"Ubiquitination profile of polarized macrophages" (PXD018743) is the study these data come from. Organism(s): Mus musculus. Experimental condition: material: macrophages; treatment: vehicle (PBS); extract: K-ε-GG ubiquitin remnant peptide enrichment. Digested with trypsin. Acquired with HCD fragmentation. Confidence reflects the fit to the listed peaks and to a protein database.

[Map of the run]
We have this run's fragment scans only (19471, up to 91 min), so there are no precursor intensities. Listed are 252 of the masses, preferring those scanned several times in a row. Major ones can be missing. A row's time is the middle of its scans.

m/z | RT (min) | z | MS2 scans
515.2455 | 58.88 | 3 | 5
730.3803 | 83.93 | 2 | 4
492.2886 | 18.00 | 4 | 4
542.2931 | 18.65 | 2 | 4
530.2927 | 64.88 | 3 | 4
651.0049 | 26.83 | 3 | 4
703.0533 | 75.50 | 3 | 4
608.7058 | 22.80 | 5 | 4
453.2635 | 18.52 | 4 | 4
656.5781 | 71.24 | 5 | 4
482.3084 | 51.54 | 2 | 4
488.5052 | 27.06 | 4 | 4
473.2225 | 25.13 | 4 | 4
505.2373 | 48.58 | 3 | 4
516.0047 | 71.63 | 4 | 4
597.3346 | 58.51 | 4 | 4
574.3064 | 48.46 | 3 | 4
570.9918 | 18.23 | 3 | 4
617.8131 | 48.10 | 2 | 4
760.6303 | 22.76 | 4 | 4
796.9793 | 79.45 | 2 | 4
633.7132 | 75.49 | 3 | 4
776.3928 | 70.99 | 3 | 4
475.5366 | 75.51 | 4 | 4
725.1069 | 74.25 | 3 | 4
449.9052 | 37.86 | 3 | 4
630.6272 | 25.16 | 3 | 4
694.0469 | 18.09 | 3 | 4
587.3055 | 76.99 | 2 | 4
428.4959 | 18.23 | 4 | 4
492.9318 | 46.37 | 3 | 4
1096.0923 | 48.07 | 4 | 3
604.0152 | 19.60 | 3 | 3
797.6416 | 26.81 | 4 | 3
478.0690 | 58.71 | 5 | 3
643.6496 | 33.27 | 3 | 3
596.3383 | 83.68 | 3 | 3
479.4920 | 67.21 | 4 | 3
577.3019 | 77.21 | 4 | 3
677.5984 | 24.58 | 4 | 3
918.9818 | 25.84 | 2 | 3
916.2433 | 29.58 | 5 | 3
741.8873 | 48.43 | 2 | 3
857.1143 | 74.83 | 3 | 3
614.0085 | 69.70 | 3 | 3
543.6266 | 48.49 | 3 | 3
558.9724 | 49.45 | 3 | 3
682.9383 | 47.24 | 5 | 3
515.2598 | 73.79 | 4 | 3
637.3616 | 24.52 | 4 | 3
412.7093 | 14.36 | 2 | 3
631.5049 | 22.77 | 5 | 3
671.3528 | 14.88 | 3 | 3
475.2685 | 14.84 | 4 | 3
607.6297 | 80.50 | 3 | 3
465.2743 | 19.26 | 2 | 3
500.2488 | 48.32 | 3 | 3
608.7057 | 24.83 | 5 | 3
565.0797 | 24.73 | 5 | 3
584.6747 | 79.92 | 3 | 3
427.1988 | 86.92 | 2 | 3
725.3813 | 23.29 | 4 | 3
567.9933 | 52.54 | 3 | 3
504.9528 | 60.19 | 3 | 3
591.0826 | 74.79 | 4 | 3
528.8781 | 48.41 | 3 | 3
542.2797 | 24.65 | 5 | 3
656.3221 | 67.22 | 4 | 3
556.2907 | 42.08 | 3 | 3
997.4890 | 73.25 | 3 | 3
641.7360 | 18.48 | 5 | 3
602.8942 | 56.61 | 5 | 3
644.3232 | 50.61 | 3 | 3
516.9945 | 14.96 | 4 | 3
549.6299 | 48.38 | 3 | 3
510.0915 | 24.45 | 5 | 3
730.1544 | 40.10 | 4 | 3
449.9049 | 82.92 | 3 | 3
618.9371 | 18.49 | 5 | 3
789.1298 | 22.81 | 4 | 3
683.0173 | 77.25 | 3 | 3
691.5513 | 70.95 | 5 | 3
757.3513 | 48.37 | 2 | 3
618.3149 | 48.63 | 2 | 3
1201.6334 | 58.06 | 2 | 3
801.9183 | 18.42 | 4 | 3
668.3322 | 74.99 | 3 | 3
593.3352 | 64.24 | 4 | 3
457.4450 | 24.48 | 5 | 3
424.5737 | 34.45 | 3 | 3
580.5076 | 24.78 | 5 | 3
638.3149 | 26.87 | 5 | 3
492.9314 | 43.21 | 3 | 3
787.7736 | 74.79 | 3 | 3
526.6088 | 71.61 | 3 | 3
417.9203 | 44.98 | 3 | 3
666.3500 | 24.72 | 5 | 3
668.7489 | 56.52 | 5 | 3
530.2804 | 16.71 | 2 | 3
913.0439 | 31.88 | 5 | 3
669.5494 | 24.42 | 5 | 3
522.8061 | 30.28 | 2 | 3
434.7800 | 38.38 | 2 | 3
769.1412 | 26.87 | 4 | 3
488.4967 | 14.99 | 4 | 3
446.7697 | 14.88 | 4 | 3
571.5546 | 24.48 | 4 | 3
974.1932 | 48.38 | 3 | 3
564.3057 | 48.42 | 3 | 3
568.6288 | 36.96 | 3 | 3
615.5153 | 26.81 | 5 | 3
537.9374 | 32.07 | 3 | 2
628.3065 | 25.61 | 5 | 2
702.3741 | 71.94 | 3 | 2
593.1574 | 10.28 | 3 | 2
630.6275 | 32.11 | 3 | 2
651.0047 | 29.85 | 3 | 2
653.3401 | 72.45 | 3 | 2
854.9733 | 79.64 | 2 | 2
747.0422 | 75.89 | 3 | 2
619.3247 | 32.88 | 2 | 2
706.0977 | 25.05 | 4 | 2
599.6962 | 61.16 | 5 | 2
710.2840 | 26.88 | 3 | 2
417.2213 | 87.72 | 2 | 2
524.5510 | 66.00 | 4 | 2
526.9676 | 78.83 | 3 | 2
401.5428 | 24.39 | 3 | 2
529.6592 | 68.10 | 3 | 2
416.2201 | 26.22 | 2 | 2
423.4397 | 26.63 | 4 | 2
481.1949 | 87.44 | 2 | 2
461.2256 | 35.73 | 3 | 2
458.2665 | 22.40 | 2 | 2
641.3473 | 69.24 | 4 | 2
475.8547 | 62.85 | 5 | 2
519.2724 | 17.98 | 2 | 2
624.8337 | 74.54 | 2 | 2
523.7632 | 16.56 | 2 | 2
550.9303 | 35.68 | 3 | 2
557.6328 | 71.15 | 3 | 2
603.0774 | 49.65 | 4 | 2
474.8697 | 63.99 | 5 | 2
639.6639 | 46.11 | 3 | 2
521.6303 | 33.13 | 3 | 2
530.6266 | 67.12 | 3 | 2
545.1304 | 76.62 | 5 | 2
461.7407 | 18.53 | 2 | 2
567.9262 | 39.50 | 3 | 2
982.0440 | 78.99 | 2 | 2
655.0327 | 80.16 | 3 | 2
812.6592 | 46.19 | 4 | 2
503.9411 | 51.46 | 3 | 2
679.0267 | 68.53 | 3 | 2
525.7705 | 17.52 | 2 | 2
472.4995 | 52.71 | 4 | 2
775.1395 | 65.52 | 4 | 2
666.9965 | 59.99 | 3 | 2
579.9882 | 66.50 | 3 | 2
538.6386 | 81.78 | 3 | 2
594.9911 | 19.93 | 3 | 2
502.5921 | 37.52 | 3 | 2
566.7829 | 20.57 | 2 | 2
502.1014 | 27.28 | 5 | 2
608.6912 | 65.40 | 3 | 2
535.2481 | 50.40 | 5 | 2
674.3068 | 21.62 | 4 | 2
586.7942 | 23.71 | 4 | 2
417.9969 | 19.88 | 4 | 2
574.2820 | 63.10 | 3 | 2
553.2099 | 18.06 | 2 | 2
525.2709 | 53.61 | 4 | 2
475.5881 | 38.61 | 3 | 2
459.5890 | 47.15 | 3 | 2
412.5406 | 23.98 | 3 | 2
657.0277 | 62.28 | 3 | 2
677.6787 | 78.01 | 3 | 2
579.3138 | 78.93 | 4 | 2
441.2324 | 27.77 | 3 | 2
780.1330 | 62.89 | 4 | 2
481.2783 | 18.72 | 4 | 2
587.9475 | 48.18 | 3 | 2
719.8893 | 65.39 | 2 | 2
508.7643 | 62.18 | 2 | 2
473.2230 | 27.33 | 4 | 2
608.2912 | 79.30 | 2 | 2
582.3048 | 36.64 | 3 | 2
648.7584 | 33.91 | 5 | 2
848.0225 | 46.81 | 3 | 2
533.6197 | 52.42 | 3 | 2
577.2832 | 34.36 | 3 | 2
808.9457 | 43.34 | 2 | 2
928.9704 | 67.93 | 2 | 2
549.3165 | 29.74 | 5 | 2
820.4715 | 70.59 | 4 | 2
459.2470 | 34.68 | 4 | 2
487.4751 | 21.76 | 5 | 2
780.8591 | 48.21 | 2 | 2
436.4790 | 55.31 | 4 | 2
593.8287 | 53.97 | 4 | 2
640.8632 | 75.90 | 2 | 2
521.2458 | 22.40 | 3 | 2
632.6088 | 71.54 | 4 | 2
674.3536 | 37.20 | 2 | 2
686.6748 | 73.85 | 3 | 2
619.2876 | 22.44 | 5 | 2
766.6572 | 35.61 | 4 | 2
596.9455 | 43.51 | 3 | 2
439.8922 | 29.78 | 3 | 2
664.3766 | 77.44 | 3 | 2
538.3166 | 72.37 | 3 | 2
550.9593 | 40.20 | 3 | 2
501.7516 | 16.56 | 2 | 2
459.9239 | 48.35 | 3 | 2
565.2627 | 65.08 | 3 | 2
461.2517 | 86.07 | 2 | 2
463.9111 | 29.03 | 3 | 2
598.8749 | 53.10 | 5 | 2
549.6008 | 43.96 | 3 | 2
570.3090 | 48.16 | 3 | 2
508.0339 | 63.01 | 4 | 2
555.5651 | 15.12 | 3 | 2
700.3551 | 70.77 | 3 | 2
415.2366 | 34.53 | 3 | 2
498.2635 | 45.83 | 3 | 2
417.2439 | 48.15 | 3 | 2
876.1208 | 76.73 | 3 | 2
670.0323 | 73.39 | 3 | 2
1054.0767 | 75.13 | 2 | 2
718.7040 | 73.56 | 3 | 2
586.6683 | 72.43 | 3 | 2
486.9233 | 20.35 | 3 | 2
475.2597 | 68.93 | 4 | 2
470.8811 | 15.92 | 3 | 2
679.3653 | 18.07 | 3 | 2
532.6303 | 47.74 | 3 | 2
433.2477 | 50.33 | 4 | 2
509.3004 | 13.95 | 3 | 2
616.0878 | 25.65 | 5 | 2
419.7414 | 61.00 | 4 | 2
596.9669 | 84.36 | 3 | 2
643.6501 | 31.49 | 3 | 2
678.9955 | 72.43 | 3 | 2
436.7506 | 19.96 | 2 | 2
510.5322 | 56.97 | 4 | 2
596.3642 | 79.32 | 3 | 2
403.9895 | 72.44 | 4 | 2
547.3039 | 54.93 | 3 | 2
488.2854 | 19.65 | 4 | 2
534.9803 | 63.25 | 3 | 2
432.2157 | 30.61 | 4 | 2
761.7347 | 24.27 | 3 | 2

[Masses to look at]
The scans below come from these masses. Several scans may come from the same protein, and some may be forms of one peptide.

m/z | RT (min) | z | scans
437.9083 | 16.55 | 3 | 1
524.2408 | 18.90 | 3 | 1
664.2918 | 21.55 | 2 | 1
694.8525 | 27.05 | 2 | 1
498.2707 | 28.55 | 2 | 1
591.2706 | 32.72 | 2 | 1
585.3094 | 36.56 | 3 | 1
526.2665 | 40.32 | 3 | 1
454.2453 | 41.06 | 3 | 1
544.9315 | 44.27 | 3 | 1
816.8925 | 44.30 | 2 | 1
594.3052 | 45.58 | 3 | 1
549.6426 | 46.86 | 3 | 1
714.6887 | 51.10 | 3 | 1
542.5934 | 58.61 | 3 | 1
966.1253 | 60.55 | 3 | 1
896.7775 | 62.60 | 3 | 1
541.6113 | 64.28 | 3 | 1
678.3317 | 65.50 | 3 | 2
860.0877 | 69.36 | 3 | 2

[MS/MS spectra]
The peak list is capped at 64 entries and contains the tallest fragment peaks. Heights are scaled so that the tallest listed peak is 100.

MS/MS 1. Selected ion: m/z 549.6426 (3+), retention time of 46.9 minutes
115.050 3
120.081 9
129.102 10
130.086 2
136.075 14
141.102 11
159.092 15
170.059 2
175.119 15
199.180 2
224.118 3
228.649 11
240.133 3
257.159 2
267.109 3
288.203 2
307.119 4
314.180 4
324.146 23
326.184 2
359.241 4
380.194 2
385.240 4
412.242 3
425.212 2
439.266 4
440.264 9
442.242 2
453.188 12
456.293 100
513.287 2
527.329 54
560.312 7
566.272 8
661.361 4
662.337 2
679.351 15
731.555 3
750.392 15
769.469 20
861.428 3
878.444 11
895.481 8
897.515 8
Call: WHELLAQK[GG]APALR - firm
Identified fragments:
159.09 imm W
175.12 y(1)
228.65 y(4)(2+)
240.13 internal APA
267.11 internal HE
288.20 y(2)
314.18 internal K[GG]A
324.15 b(2)
359.24 y(3)
380.19 internal HEL
385.24 y(6)(2+)
439.27 y(4)-NH3
442.24 internal AQK[GG]
453.19 b(3)
456.29 y(4)
527.33 y(5)
566.27 b(4)
679.35 b(5)
750.39 b(6)
769.47 y(6)
861.43 b(7)-NH3
878.44 b(7)
897.52 y(7)

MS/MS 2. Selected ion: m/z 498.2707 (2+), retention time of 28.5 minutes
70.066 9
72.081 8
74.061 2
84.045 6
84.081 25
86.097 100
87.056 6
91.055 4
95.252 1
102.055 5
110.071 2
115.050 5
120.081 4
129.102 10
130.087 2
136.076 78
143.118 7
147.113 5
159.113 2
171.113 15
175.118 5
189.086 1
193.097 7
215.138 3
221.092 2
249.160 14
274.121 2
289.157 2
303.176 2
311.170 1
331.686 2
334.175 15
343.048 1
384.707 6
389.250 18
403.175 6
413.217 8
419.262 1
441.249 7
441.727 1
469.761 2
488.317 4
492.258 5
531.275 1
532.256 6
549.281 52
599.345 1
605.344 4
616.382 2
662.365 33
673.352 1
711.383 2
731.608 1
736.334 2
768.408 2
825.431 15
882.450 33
Call: LGYIC[Carbamidomethyl]K[GG]K - firm
Identified fragments:
84.08 imm K-NH3
86.10 imm L/I
129.10 y(1)-H2O
130.09 y(1)-NH3
136.08 imm Y
143.12 a(2)
147.11 y(1)
171.11 b(2)
193.10 internal GY-CO
221.09 internal GY
274.12 internal IC[Carbamidomethyl]
331.69 y(4)(2+)
334.18 b(3)
389.25 y(2)
403.18 internal C[Carbamidomethyl]K[GG]
413.22 y(5)(2+)
441.73 y(6)(2+)
532.26 y(3)-NH3
549.28 y(3)
662.37 y(4)
825.43 y(5)
882.45 y(6)

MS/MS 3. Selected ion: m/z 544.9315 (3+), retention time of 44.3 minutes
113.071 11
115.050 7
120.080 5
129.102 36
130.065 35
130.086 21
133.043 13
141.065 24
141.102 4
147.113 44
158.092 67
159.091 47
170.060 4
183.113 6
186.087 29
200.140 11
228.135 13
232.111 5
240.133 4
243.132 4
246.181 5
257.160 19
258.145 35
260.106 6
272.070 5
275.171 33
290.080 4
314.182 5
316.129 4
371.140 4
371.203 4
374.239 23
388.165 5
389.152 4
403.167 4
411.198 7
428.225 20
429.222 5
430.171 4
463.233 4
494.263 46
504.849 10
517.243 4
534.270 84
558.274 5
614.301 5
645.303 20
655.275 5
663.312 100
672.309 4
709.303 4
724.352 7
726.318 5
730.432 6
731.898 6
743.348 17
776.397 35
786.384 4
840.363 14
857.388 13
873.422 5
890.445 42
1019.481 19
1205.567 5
Call: NAK[GG]WENLEC[Carbamidomethyl]VQK - firm
Identified fragments:
129.10 y(1)-H2O
130.09 y(1)-NH3
133.04 imm C(cam)
147.11 y(1)
158.09 a(2)
159.09 imm W
186.09 b(2)
200.14 internal NL-CO
228.14 internal NL
232.11 internal C[Carbamidomethyl]V-CO
243.13 internal LE
257.16 y(2)-H2O
258.15 y(2)-NH3
260.11 internal C[Carbamidomethyl]V
272.07 internal EC[Carbamidomethyl]-H2O
275.17 y(2)
290.08 internal EC[Carbamidomethyl]
314.18 internal AK[GG]
316.13 internal WE
371.14 internal EC[Carbamidomethyl]V-H2O
374.24 y(3)
388.17 internal C[Carbamidomethyl]VQ
389.15 internal EC[Carbamidomethyl]V
403.17 internal LEC[Carbamidomethyl]
411.20 b(3)-NH3
428.23 b(3)
429.22 internal K[GG]W
430.17 internal WEN
517.24 y(4)-NH3
534.27 y(4)
614.30 b(4)
645.30 y(5)-H2O
663.31 y(5)
672.31 internal K[GG]WEN
724.35 y(10)(2+)
726.32 b(5)-NH3
743.35 b(5)
776.40 y(6)
840.36 b(6)-NH3
857.39 b(6)
890.45 y(7)
1019.48 y(8)
1205.57 y(9)

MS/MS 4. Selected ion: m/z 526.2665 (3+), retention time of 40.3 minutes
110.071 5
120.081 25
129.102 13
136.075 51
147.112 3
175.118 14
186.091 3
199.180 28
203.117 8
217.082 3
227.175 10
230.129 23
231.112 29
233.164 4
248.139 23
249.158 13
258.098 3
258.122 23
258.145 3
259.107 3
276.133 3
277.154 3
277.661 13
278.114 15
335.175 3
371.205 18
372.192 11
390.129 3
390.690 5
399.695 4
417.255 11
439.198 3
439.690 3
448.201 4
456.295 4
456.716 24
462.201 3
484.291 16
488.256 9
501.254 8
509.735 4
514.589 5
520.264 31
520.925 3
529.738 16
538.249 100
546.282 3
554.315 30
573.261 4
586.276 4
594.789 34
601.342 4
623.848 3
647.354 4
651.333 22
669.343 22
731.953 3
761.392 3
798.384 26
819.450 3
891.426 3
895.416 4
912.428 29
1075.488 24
Call: QFLIYNEDHK[GG]R - firm
Identified fragments:
110.07 imm H
120.08 imm F
136.08 imm Y
175.12 y(1)
199.18 internal LI-CO
227.18 internal LI
248.14 a(2)
249.16 internal IY-CO
258.12 b(2)-H2O
259.11 b(2)-NH3
276.13 b(2)
277.15 internal IY
277.66 y(3)(2+)
278.11 internal YN
335.18 y(4)(2+)
371.21 b(3)-H2O
372.19 b(3)-NH3
390.69 y(5)-H2O(2+)
399.70 y(5)(2+)
417.26 y(2)
448.20 y(6)-NH3(2+)
456.72 y(6)(2+)
484.29 b(4)-H2O
520.26 precursor-H2O(3+)
529.74 y(7)-NH3(2+)
538.25 y(7)(2+)
554.32 y(3)
586.28 y(8)-NH3(2+)
594.79 y(8)(2+)
647.35 b(5)-H2O
651.33 y(9)(2+)
669.34 y(4)
761.39 b(6)-H2O
798.38 y(5)
891.43 b(7)-NH3
912.43 y(6)
1075.49 y(7)

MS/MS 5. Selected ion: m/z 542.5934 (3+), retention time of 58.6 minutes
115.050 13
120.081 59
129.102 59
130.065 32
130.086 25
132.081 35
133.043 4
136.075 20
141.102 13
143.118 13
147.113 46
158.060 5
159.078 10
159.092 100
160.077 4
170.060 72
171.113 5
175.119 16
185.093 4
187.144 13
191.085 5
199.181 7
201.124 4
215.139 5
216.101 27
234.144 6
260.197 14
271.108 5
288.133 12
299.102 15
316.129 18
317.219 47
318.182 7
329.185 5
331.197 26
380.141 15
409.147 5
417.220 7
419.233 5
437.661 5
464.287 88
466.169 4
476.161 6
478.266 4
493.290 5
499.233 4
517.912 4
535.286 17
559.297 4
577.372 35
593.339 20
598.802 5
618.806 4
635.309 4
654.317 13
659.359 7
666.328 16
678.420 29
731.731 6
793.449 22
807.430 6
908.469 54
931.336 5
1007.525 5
Call: WEC[Carbamidomethyl]K[GG]N[Deamidated]DTLFGIK - good
Identified fragments:
120.08 imm F
129.10 y(1)-H2O
130.09 y(1)-NH3
133.04 imm C(cam)
143.12 internal GI-CO
147.11 y(1)
159.09 imm W
171.11 internal GI
187.14 internal TL-CO
215.14 internal TL
260.20 y(2)
288.13 a(2)
316.13 b(2)
317.22 y(3)
318.18 internal LFG
331.20 y(6)-NH3(2+)
464.29 y(4)
466.17 b(6)-NH3(2+)
476.16 b(3)
577.37 y(5)
678.42 y(6)
793.45 y(7)
908.47 y(8)

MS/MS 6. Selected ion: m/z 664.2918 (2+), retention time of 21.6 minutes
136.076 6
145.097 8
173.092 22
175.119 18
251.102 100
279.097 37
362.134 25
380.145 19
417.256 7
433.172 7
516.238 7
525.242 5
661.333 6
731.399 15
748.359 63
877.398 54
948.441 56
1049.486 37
Call: DYTAESDEK[GG]R - firm
Identified fragments:
136.08 imm Y
145.10 internal TA-CO
173.09 internal TA
175.12 y(1)
251.10 a(2)
279.10 b(2)
362.13 b(3)-H2O
380.15 b(3)
417.26 y(2)
433.17 b(4)-H2O
516.24 y(8)-H2O(2+)
525.24 y(8)(2+)
661.33 y(4)
748.36 y(5)
877.40 y(6)
948.44 y(7)
1049.49 y(8)

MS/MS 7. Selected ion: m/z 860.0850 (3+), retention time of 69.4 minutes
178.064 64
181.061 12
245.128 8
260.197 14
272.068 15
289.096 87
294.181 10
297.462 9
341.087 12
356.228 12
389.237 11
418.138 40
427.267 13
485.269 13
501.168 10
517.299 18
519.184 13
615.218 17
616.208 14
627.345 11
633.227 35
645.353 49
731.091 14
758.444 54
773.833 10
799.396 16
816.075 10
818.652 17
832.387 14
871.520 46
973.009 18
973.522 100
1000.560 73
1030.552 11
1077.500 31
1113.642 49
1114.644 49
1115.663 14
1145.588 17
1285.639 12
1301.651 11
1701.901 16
Call: C[Carbamidomethyl]QETNPFSEEK[GG]LELLQQEIK with an M+1 precursor - firm
Identified fragments:
245.13 internal PF
260.20 y(2)
272.07 b(2)-NH3
289.10 b(2)
356.23 internal K[GG]L
389.24 y(3)
418.14 b(3)
485.27 internal EK[GG]L
501.17 b(4)-H2O
517.30 y(4)
519.18 b(4)
615.22 b(5)-H2O
616.21 b(5)-NH3
627.35 y(5)-H2O
633.23 b(5)
645.35 y(5)
758.44 y(6)
871.52 y(7)
973.01 y(15)(2+)
1000.56 y(8)
1113.64 y(9)
1114.64 y(9) 13C

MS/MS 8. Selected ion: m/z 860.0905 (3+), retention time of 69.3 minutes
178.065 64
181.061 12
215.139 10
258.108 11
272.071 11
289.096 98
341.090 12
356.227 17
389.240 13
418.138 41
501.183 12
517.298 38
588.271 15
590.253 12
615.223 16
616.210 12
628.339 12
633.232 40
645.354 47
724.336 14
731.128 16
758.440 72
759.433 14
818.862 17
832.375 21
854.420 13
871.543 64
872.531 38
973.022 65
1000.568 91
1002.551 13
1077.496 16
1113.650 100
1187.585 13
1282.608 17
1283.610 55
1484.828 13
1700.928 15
Call: C[Carbamidomethyl]QETNPFSEEK[GG]LELLQQEIK with an M+1 precursor - firm
Identified fragments:
258.11 internal QE
272.07 b(2)-NH3
289.10 b(2)
356.23 internal K[GG]L
389.24 y(3)
418.14 b(3)
501.18 b(4)-H2O
517.30 y(4)
615.22 b(5)-H2O
616.21 b(5)-NH3
628.34 y(5)-NH3
633.23 b(5)
645.35 y(5)
758.44 y(6)
973.02 y(15)(2+)
1000.57 y(8)
1113.65 y(9)
1484.83 y(11)
1700.93 y(13)

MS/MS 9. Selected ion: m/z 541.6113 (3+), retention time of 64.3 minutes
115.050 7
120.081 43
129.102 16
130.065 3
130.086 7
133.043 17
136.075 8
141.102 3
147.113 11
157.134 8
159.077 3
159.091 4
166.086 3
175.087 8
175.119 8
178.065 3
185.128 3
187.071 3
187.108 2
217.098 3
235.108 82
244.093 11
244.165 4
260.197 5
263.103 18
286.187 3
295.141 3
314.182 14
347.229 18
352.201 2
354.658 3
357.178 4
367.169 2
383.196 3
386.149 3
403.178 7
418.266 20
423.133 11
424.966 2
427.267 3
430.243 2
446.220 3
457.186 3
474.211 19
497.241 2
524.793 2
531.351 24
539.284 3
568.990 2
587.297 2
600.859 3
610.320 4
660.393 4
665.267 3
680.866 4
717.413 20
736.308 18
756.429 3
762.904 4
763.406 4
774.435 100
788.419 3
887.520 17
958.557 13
Call: DFC[Carbamidomethyl]K[GG]AIGGELASIK - firm
Identified fragments:
115.05 internal GG
120.08 imm F
129.10 y(1)-H2O
130.09 y(1)-NH3
133.04 imm C(cam)
147.11 y(1)
157.13 internal AI-CO
159.08 internal AS
185.13 internal AI
187.07 internal GE
235.11 a(2)
244.09 internal GGE
260.20 y(2)
263.10 b(2)
286.19 internal K[GG]A-CO
314.18 internal K[GG]A
347.23 y(3)
357.18 internal IGGE
403.18 internal C[Carbamidomethyl]K[GG]
418.27 y(4)
423.13 b(3)
427.27 internal K[GG]AI
474.21 internal C[Carbamidomethyl]K[GG]A
531.35 y(5)
587.30 internal C[Carbamidomethyl]K[GG]AI
660.39 y(6)
665.27 b(4)
680.87 y(12)(2+)
717.41 y(7)
736.31 b(5)
756.43 y(8)-H2O
774.44 y(8)
887.52 y(9)
958.56 y(10)

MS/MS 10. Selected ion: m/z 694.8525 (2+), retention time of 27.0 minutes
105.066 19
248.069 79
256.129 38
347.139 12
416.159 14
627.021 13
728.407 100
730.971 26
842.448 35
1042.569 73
Call: SC[Carbamidomethyl]VSLNPGK[GG]NAK - good
Identified fragments:
248.07 b(2)
347.14 b(3)
416.16 b(4)-H2O
728.41 y(6)
842.45 y(7)
1042.57 y(9)

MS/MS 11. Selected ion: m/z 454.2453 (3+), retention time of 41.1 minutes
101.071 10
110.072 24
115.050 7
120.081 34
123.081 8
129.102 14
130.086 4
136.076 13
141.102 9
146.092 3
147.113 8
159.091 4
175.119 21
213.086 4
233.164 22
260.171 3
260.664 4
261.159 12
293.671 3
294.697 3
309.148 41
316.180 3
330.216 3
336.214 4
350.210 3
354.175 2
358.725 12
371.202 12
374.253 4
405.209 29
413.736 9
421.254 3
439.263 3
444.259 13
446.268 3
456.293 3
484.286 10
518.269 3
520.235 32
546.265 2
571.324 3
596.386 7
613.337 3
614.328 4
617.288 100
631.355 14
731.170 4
Call: LFK[GG]QLPDTER - firm
Identified fragments:
101.07 imm Q
120.08 imm F
175.12 y(1)
213.09 internal PD
233.16 a(2)
261.16 b(2)
309.15 y(5)(2+)
316.18 b(4)(2+)
371.20 internal K[GG]Q
405.21 y(3)
421.25 b(6)(2+)
484.29 internal K[GG]QL
518.27 internal FK[GG]Q
520.24 y(4)
614.33 b(4)-NH3
617.29 y(5)
631.36 b(4)

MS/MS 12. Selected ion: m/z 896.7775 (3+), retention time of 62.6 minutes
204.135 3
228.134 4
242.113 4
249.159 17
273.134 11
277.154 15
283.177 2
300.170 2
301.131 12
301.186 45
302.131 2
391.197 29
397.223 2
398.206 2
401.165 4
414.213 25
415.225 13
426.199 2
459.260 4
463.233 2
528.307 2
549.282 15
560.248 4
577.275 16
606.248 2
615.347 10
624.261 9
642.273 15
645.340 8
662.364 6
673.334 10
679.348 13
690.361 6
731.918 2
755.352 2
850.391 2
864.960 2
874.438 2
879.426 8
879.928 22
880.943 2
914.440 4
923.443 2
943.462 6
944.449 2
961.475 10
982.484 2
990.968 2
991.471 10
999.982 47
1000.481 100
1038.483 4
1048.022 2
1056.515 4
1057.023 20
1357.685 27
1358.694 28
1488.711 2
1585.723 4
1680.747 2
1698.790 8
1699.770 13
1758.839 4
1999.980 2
Call: YLNWLPGSPSSEPGK[GG]SC[Carbamidomethyl]VSLNPGK - firm
Identified fragments:
204.14 y(2)
228.13 internal LN
242.11 internal PGS
249.16 a(2)
273.13 internal NW-CO
277.15 b(2)
283.18 y(3)-H2O
300.17 internal WL
301.13 internal NW
301.19 y(3)
391.20 b(3)
397.22 internal WLP
398.21 y(4)-NH3
401.17 internal PSSE
414.21 internal LNW
415.23 y(4)
426.20 internal PGSPS
528.31 y(5)
549.28 a(4)
560.25 b(4)-NH3
577.28 b(4)
615.35 y(6)
662.36 a(5)
673.33 b(5)-NH3
679.35 y(12)(2+)
690.36 b(5)
874.44 y(8)
879.43 y(16)(2+)
914.44 b(8)-NH3
943.46 y(9)-H2O
944.45 y(9)-NH3
961.48 y(9)
990.97 y(19)-H2O(2+)
991.47 y(19)-NH3(2+)
999.98 y(19)(2+)
1000.48 y(19)(2+) 13C
1048.02 y(20)-NH3(2+)
1056.52 y(20)(2+)
1357.69 y(12)
1358.69 y(12) 13C

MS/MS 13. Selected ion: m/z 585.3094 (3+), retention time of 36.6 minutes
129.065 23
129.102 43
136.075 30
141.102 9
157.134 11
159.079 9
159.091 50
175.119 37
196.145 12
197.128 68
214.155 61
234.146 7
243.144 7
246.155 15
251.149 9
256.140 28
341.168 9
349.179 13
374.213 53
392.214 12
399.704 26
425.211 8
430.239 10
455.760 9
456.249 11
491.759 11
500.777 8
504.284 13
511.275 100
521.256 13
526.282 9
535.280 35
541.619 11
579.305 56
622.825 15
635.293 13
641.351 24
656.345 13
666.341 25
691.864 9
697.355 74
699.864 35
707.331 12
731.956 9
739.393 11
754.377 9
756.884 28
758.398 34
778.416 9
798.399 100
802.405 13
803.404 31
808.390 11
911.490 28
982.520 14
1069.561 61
Call: QINSK[GG]SALTWHQAR - firm
Identified fragments:
159.09 imm W
175.12 y(1)
214.16 a(2)
246.16 y(2)
256.14 y(4)(2+)
349.18 y(5)(2+)
374.21 y(3)
399.70 y(6)(2+)
425.21 b(4)-H2O
456.25 y(7)(2+)
491.76 y(8)(2+)
511.28 y(4)
526.28 y(9)-H2O(2+)
535.28 y(9)(2+)
579.31 precursor-H2O(3+)
656.35 y(10)(2+)
697.36 y(5)
699.86 y(11)(2+)
754.38 b(6)-H2O
756.88 y(12)(2+)
798.40 y(6)
911.49 y(7)
982.52 y(8)
1069.56 y(9)

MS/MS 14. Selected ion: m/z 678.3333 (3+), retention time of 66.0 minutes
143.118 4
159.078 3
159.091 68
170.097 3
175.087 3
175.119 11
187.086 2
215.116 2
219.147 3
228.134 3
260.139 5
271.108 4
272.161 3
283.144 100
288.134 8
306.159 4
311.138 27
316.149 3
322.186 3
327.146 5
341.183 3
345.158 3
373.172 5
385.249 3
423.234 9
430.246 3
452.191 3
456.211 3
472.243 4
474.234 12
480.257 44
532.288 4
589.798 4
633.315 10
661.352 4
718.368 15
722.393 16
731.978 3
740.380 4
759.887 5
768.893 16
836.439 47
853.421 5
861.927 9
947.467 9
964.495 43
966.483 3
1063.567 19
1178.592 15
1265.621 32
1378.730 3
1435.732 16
Call: YFWTGLSDVQNK[GG]GTFR - firm
Identified fragments:
159.08 internal TG
159.09 imm W
175.12 y(1)
228.13 internal VQ
260.14 internal WT-CO
272.16 internal TGL
283.14 a(2)
288.13 internal WT
311.14 b(2)
316.15 internal LSD
322.19 y(2)
327.15 internal WTG-H2O
345.16 internal WTG
373.17 internal GLSD
423.23 y(3)
474.23 y(7)-NH3(2+)
480.26 y(4)
532.29 y(8)(2+)
589.80 y(9)(2+)
633.32 y(10)(2+)
718.37 y(12)(2+)
722.39 y(5)
759.89 y(13)-H2O(2+)
768.89 y(13)(2+)
836.44 y(6)
853.42 y(14)-NH3(2+)
861.93 y(14)(2+)
947.47 y(7)-NH3
964.50 y(7)
1063.57 y(8)
1178.59 y(9)
1265.62 y(10)
1435.73 y(12)

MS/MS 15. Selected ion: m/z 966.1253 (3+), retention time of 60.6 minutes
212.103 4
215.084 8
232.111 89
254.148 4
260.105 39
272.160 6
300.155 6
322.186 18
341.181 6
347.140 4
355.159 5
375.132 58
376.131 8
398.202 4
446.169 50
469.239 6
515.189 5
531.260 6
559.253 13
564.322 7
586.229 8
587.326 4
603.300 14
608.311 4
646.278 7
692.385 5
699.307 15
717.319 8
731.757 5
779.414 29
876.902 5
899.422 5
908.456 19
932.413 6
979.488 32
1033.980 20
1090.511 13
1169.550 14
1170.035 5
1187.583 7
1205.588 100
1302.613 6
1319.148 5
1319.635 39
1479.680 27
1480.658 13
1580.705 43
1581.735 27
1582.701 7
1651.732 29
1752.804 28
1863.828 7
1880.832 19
Call: C[Carbamidomethyl]VDALSAISVQTATC[Carbamidomethyl]NPEAESQK[GG]FR - firm
Identified fragments:
212.10 internal NP
232.11 a(2)
254.15 internal ALS-H2O
260.11 b(2)
272.16 internal ALS
300.16 internal DAL
322.19 y(2)
347.14 a(3)
375.13 b(3)
376.13 internal TC[Carbamidomethyl]N
446.17 b(4)
531.26 a(5)
559.25 b(5)
564.32 y(3)
603.30 y(9)(2+)
646.28 b(6)
692.39 y(4)
699.31 b(7)-H2O
717.32 b(7)
779.41 y(5)
876.90 y(14)(2+)
899.42 b(9)-H2O
908.46 y(6)
932.41 y(15)-NH3(2+)
979.49 y(7)
1033.98 y(17)(2+)
1090.51 y(18)(2+)
1169.55 y(20)(2+)
1187.58 y(9)-H2O
1205.59 y(9)
1302.61 y(10)-NH3
1319.15 y(23)(2+)
1319.64 y(10)
1479.68 y(11)
1580.71 y(12)
1651.73 y(13)
1752.80 y(14)
1863.83 y(15)-NH3
1880.83 y(15)

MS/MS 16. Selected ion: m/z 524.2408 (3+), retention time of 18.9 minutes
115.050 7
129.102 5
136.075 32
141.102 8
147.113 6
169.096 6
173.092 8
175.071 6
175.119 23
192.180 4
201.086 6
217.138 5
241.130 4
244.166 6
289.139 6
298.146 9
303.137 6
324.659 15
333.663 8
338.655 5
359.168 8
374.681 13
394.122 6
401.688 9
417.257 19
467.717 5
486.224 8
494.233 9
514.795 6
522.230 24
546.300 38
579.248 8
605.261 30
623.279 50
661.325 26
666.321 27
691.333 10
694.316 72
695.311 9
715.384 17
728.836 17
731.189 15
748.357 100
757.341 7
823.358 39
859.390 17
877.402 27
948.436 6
Relative to scan 6, the neutral mass is about 243.13 Da heavier. Recurring here: scan 6's y(1), y(2), y(4), y(5), y(6) and y(7). Moved by the same mass: scan 6's b(2) to 522.23 (b(4) here), b(3) to 623.28 (b(5) here).
Call: SRDYTAESDEK[GG]R - firm
Identified fragments:
136.08 imm Y
173.09 internal TA
175.12 y(1)
201.09 internal AE
303.14 b(5)-H2O(2+)
338.66 b(6)-H2O(2+)
359.17 b(3)
374.68 y(5)(2+)
417.26 y(2)
494.23 a(4)
522.23 b(4)
546.30 y(3)
605.26 b(5)-H2O
623.28 b(5)
661.33 y(4)
666.32 a(6)
694.32 b(6)
748.36 y(5)
823.36 b(7)
859.39 y(6)-H2O
877.40 y(6)
948.44 y(7)

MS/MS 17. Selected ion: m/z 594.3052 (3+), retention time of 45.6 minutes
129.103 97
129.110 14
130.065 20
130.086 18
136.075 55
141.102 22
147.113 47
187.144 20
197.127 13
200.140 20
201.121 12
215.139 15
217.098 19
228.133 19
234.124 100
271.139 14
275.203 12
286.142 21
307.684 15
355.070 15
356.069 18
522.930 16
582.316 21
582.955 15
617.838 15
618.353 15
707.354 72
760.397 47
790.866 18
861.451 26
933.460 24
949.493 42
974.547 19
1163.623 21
Call: NFGDLATIK[GG]SESEKK - firm
Identified fragments:
129.10 y(1)-H2O
130.09 y(1)-NH3
147.11 y(1)
187.14 internal TI-CO
197.13 internal TI-H2O
215.14 internal TI
234.12 a(2)
275.20 y(2)
286.14 internal GDL
582.32 y(9)(2+)
617.84 y(10)(2+)
707.35 y(6)
760.40 y(13)(2+)
949.49 y(7)
1163.62 y(9)

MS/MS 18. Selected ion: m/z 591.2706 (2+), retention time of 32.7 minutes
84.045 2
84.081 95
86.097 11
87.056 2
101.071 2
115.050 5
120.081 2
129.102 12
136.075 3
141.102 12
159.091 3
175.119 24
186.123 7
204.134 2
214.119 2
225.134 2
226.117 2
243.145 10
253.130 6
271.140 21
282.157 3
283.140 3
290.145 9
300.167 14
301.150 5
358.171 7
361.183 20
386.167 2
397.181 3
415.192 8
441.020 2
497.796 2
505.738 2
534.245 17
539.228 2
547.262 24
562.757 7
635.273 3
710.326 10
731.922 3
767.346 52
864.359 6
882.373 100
Call: GK[GG]DGYWADR - firm
Identified fragments:
136.08 imm Y
159.09 imm W
175.12 y(1)
282.16 b(2)-H2O
283.14 b(2)-NH3
290.15 y(2)
300.17 b(2)
358.17 internal K[GG]D
361.18 y(3)
397.18 b(3)-H2O
415.19 b(3)
547.26 y(4)
562.76 y(8)(2+)
635.27 b(5)
710.33 y(5)
767.35 y(6)
864.36 y(7)-H2O
882.37 y(7)

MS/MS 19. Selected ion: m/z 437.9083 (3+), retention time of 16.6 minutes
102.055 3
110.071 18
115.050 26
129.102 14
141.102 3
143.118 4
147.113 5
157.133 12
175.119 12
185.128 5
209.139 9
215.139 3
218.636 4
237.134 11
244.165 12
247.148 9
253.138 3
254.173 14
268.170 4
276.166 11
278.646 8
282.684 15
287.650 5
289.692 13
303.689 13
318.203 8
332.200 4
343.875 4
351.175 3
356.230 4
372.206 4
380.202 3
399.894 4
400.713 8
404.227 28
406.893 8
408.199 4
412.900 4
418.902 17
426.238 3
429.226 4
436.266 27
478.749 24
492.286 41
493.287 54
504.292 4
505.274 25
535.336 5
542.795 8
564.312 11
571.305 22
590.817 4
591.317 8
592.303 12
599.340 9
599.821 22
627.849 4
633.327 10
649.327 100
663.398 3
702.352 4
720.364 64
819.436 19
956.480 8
Call: IK[GG]HVAGSTQTR - firm
Identified fragments:
110.07 imm H
175.12 y(1)
209.14 internal HV-CO
237.13 internal HV
247.15 b(3)(2+)
253.14 y(4)(2+)
276.17 y(2)
287.65 y(5)-H2O(2+)
332.20 b(5)(2+)
356.23 b(2)
380.20 internal K[GG]H
404.23 y(3)
478.75 y(9)(2+)
493.29 b(3)
505.27 y(4)
590.82 y(10)-H2O(2+)
592.30 y(5)
599.82 y(10)(2+)
649.33 y(6)
663.40 b(5)
702.35 y(7)-H2O
720.36 y(7)
819.44 y(8)
956.48 y(9)

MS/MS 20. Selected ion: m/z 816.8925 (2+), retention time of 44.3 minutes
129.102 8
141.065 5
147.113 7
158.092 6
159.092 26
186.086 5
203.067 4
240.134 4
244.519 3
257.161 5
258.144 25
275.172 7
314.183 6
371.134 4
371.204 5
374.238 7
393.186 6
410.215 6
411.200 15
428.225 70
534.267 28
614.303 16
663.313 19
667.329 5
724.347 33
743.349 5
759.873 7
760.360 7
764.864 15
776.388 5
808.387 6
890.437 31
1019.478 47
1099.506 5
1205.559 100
Same neutral mass as scan 3, at another charge and at about the same time. Shared peaks include that scan's y(3), y(4), y(5), y(6), y(7), y(8), y(9) and y(10)(2+).
Call: NAK[GG]WENLEC[Carbamidomethyl]VQK - firm
Identified fragments:
129.10 y(1)-H2O
147.11 y(1)
158.09 a(2)
159.09 imm W
186.09 b(2)
257.16 y(2)-H2O
258.14 y(2)-NH3
275.17 y(2)
314.18 internal AK[GG]
374.24 y(3)
410.22 b(3)-H2O
411.20 b(3)-NH3
428.23 b(3)
534.27 y(4)
614.30 b(4)
663.31 y(5)
724.35 y(10)(2+)
743.35 b(5)
759.87 y(11)(2+)
776.39 y(6)
808.39 precursor-NH3(2+)
890.44 y(7)
1019.48 y(8)
1099.51 b(8)
1205.56 y(9)

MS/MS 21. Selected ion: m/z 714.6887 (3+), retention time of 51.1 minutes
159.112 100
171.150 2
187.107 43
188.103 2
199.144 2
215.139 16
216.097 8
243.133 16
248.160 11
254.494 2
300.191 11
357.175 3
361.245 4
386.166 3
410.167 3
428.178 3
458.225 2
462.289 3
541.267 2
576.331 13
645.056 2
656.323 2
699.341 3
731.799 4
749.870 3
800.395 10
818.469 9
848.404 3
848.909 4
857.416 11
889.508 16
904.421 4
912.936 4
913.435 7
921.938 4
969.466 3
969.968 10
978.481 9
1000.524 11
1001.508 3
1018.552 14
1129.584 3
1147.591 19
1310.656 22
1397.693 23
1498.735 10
Call: SVLENTTSYEEAK[GG]NTLTK - firm
Identified fragments:
159.11 a(2)
187.11 b(2)
188.10 internal NT-CO
215.14 internal TL
216.10 internal NT
243.13 internal LE
248.16 y(2)
300.19 b(3)
357.18 internal LEN
361.25 y(3)
458.23 internal LENT
462.29 y(4)
576.33 y(5)
699.34 y(11)(2+)
749.87 y(12)(2+)
800.40 y(13)(2+)
818.47 y(6)
848.40 y(14)-H2O(2+)
848.91 y(14)-NH3(2+)
857.42 y(14)(2+)
889.51 y(7)
912.94 y(15)-H2O(2+)
913.44 y(15)-H2O(2+) 13C
921.94 y(15)(2+)
969.47 y(16)-H2O(2+)
969.97 y(16)-NH3(2+)
978.48 y(16)(2+)
1018.55 y(8)
1129.58 y(9)-H2O
1147.59 y(9)
1310.66 y(10)
1397.69 y(11)
1498.74 y(12)

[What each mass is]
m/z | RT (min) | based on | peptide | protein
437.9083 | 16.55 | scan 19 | IK[GG]HVAGSTQTR | Gramd1b
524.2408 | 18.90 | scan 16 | SRDYTAESDEK[GG]R | Gramd1b
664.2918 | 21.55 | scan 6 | DYTAESDEK[GG]R | Gramd1b
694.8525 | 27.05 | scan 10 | SC[Carbamidomethyl]VSLNPGK[GG]NAK | Mrc1
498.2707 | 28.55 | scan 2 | LGYIC[Carbamidomethyl]K[GG]K | Mrc1
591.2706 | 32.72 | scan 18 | GK[GG]DGYWADR | Mrc1
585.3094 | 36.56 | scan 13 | QINSK[GG]SALTWHQAR | Mrc1
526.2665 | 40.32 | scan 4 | QFLIYNEDHK[GG]R | Mrc1
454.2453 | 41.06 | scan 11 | LFK[GG]QLPDTER | Gramd1b
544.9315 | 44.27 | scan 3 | NAK[GG]WENLEC[Carbamidomethyl]VQK | Mrc1
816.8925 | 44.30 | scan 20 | NAK[GG]WENLEC[Carbamidomethyl]VQK | Mrc1
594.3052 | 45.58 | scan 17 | NFGDLATIK[GG]SESEKK | Mrc1
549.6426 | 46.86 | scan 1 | WHELLAQK[GG]APALR | Asah1
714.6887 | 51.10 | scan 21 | SVLENTTSYEEAK[GG]NTLTK | Asah1
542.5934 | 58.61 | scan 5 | WEC[Carbamidomethyl]K[GG]N[Deamidated]DTLFGIK | Mrc1
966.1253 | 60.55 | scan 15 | C[Carbamidomethyl]VDALSAISVQTATC[Carbamidomethyl]NPEAESQK[GG]FR | Mrc1
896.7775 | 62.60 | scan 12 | YLNWLPGSPSSEPGK[GG]SC[Carbamidomethyl]VSLNPGK | Mrc1
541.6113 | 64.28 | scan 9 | DFC[Carbamidomethyl]K[GG]AIGGELASIK | Mrc1
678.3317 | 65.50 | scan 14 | YFWTGLSDVQNK[GG]GTFR | Mrc1
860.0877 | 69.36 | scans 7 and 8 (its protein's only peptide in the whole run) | C[Carbamidomethyl]QETNPFSEEK[GG]LELLQQEIK with an M+1 precursor | Mis12 (rests on one peptide)

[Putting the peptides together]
- Scans 1 and 21: 2 peptides of Acid ceramidase (Asah1, Q9WV54). These scans cover residues 61-73 and 254-271 of its 394 residues.
- Scans 2, 3, 4, 5, 9, 10, 12, 13, 14, 15, 17, 18 and 20: 12 peptides of Macrophage mannose receptor 1 (Mrc1, Q61830). These scans cover residues 24-59, 100-111, 231-244, 300-342, 468-476, 562-577, 678-691 and 831-845 of its 1456 residues.
- Scans 6, 11, 16 and 19: 4 peptides of Protein Aster-B (Gramd1b, Q80TI0). These scans cover residues 101-110, 595-605 and 723-734 of its 738 residues.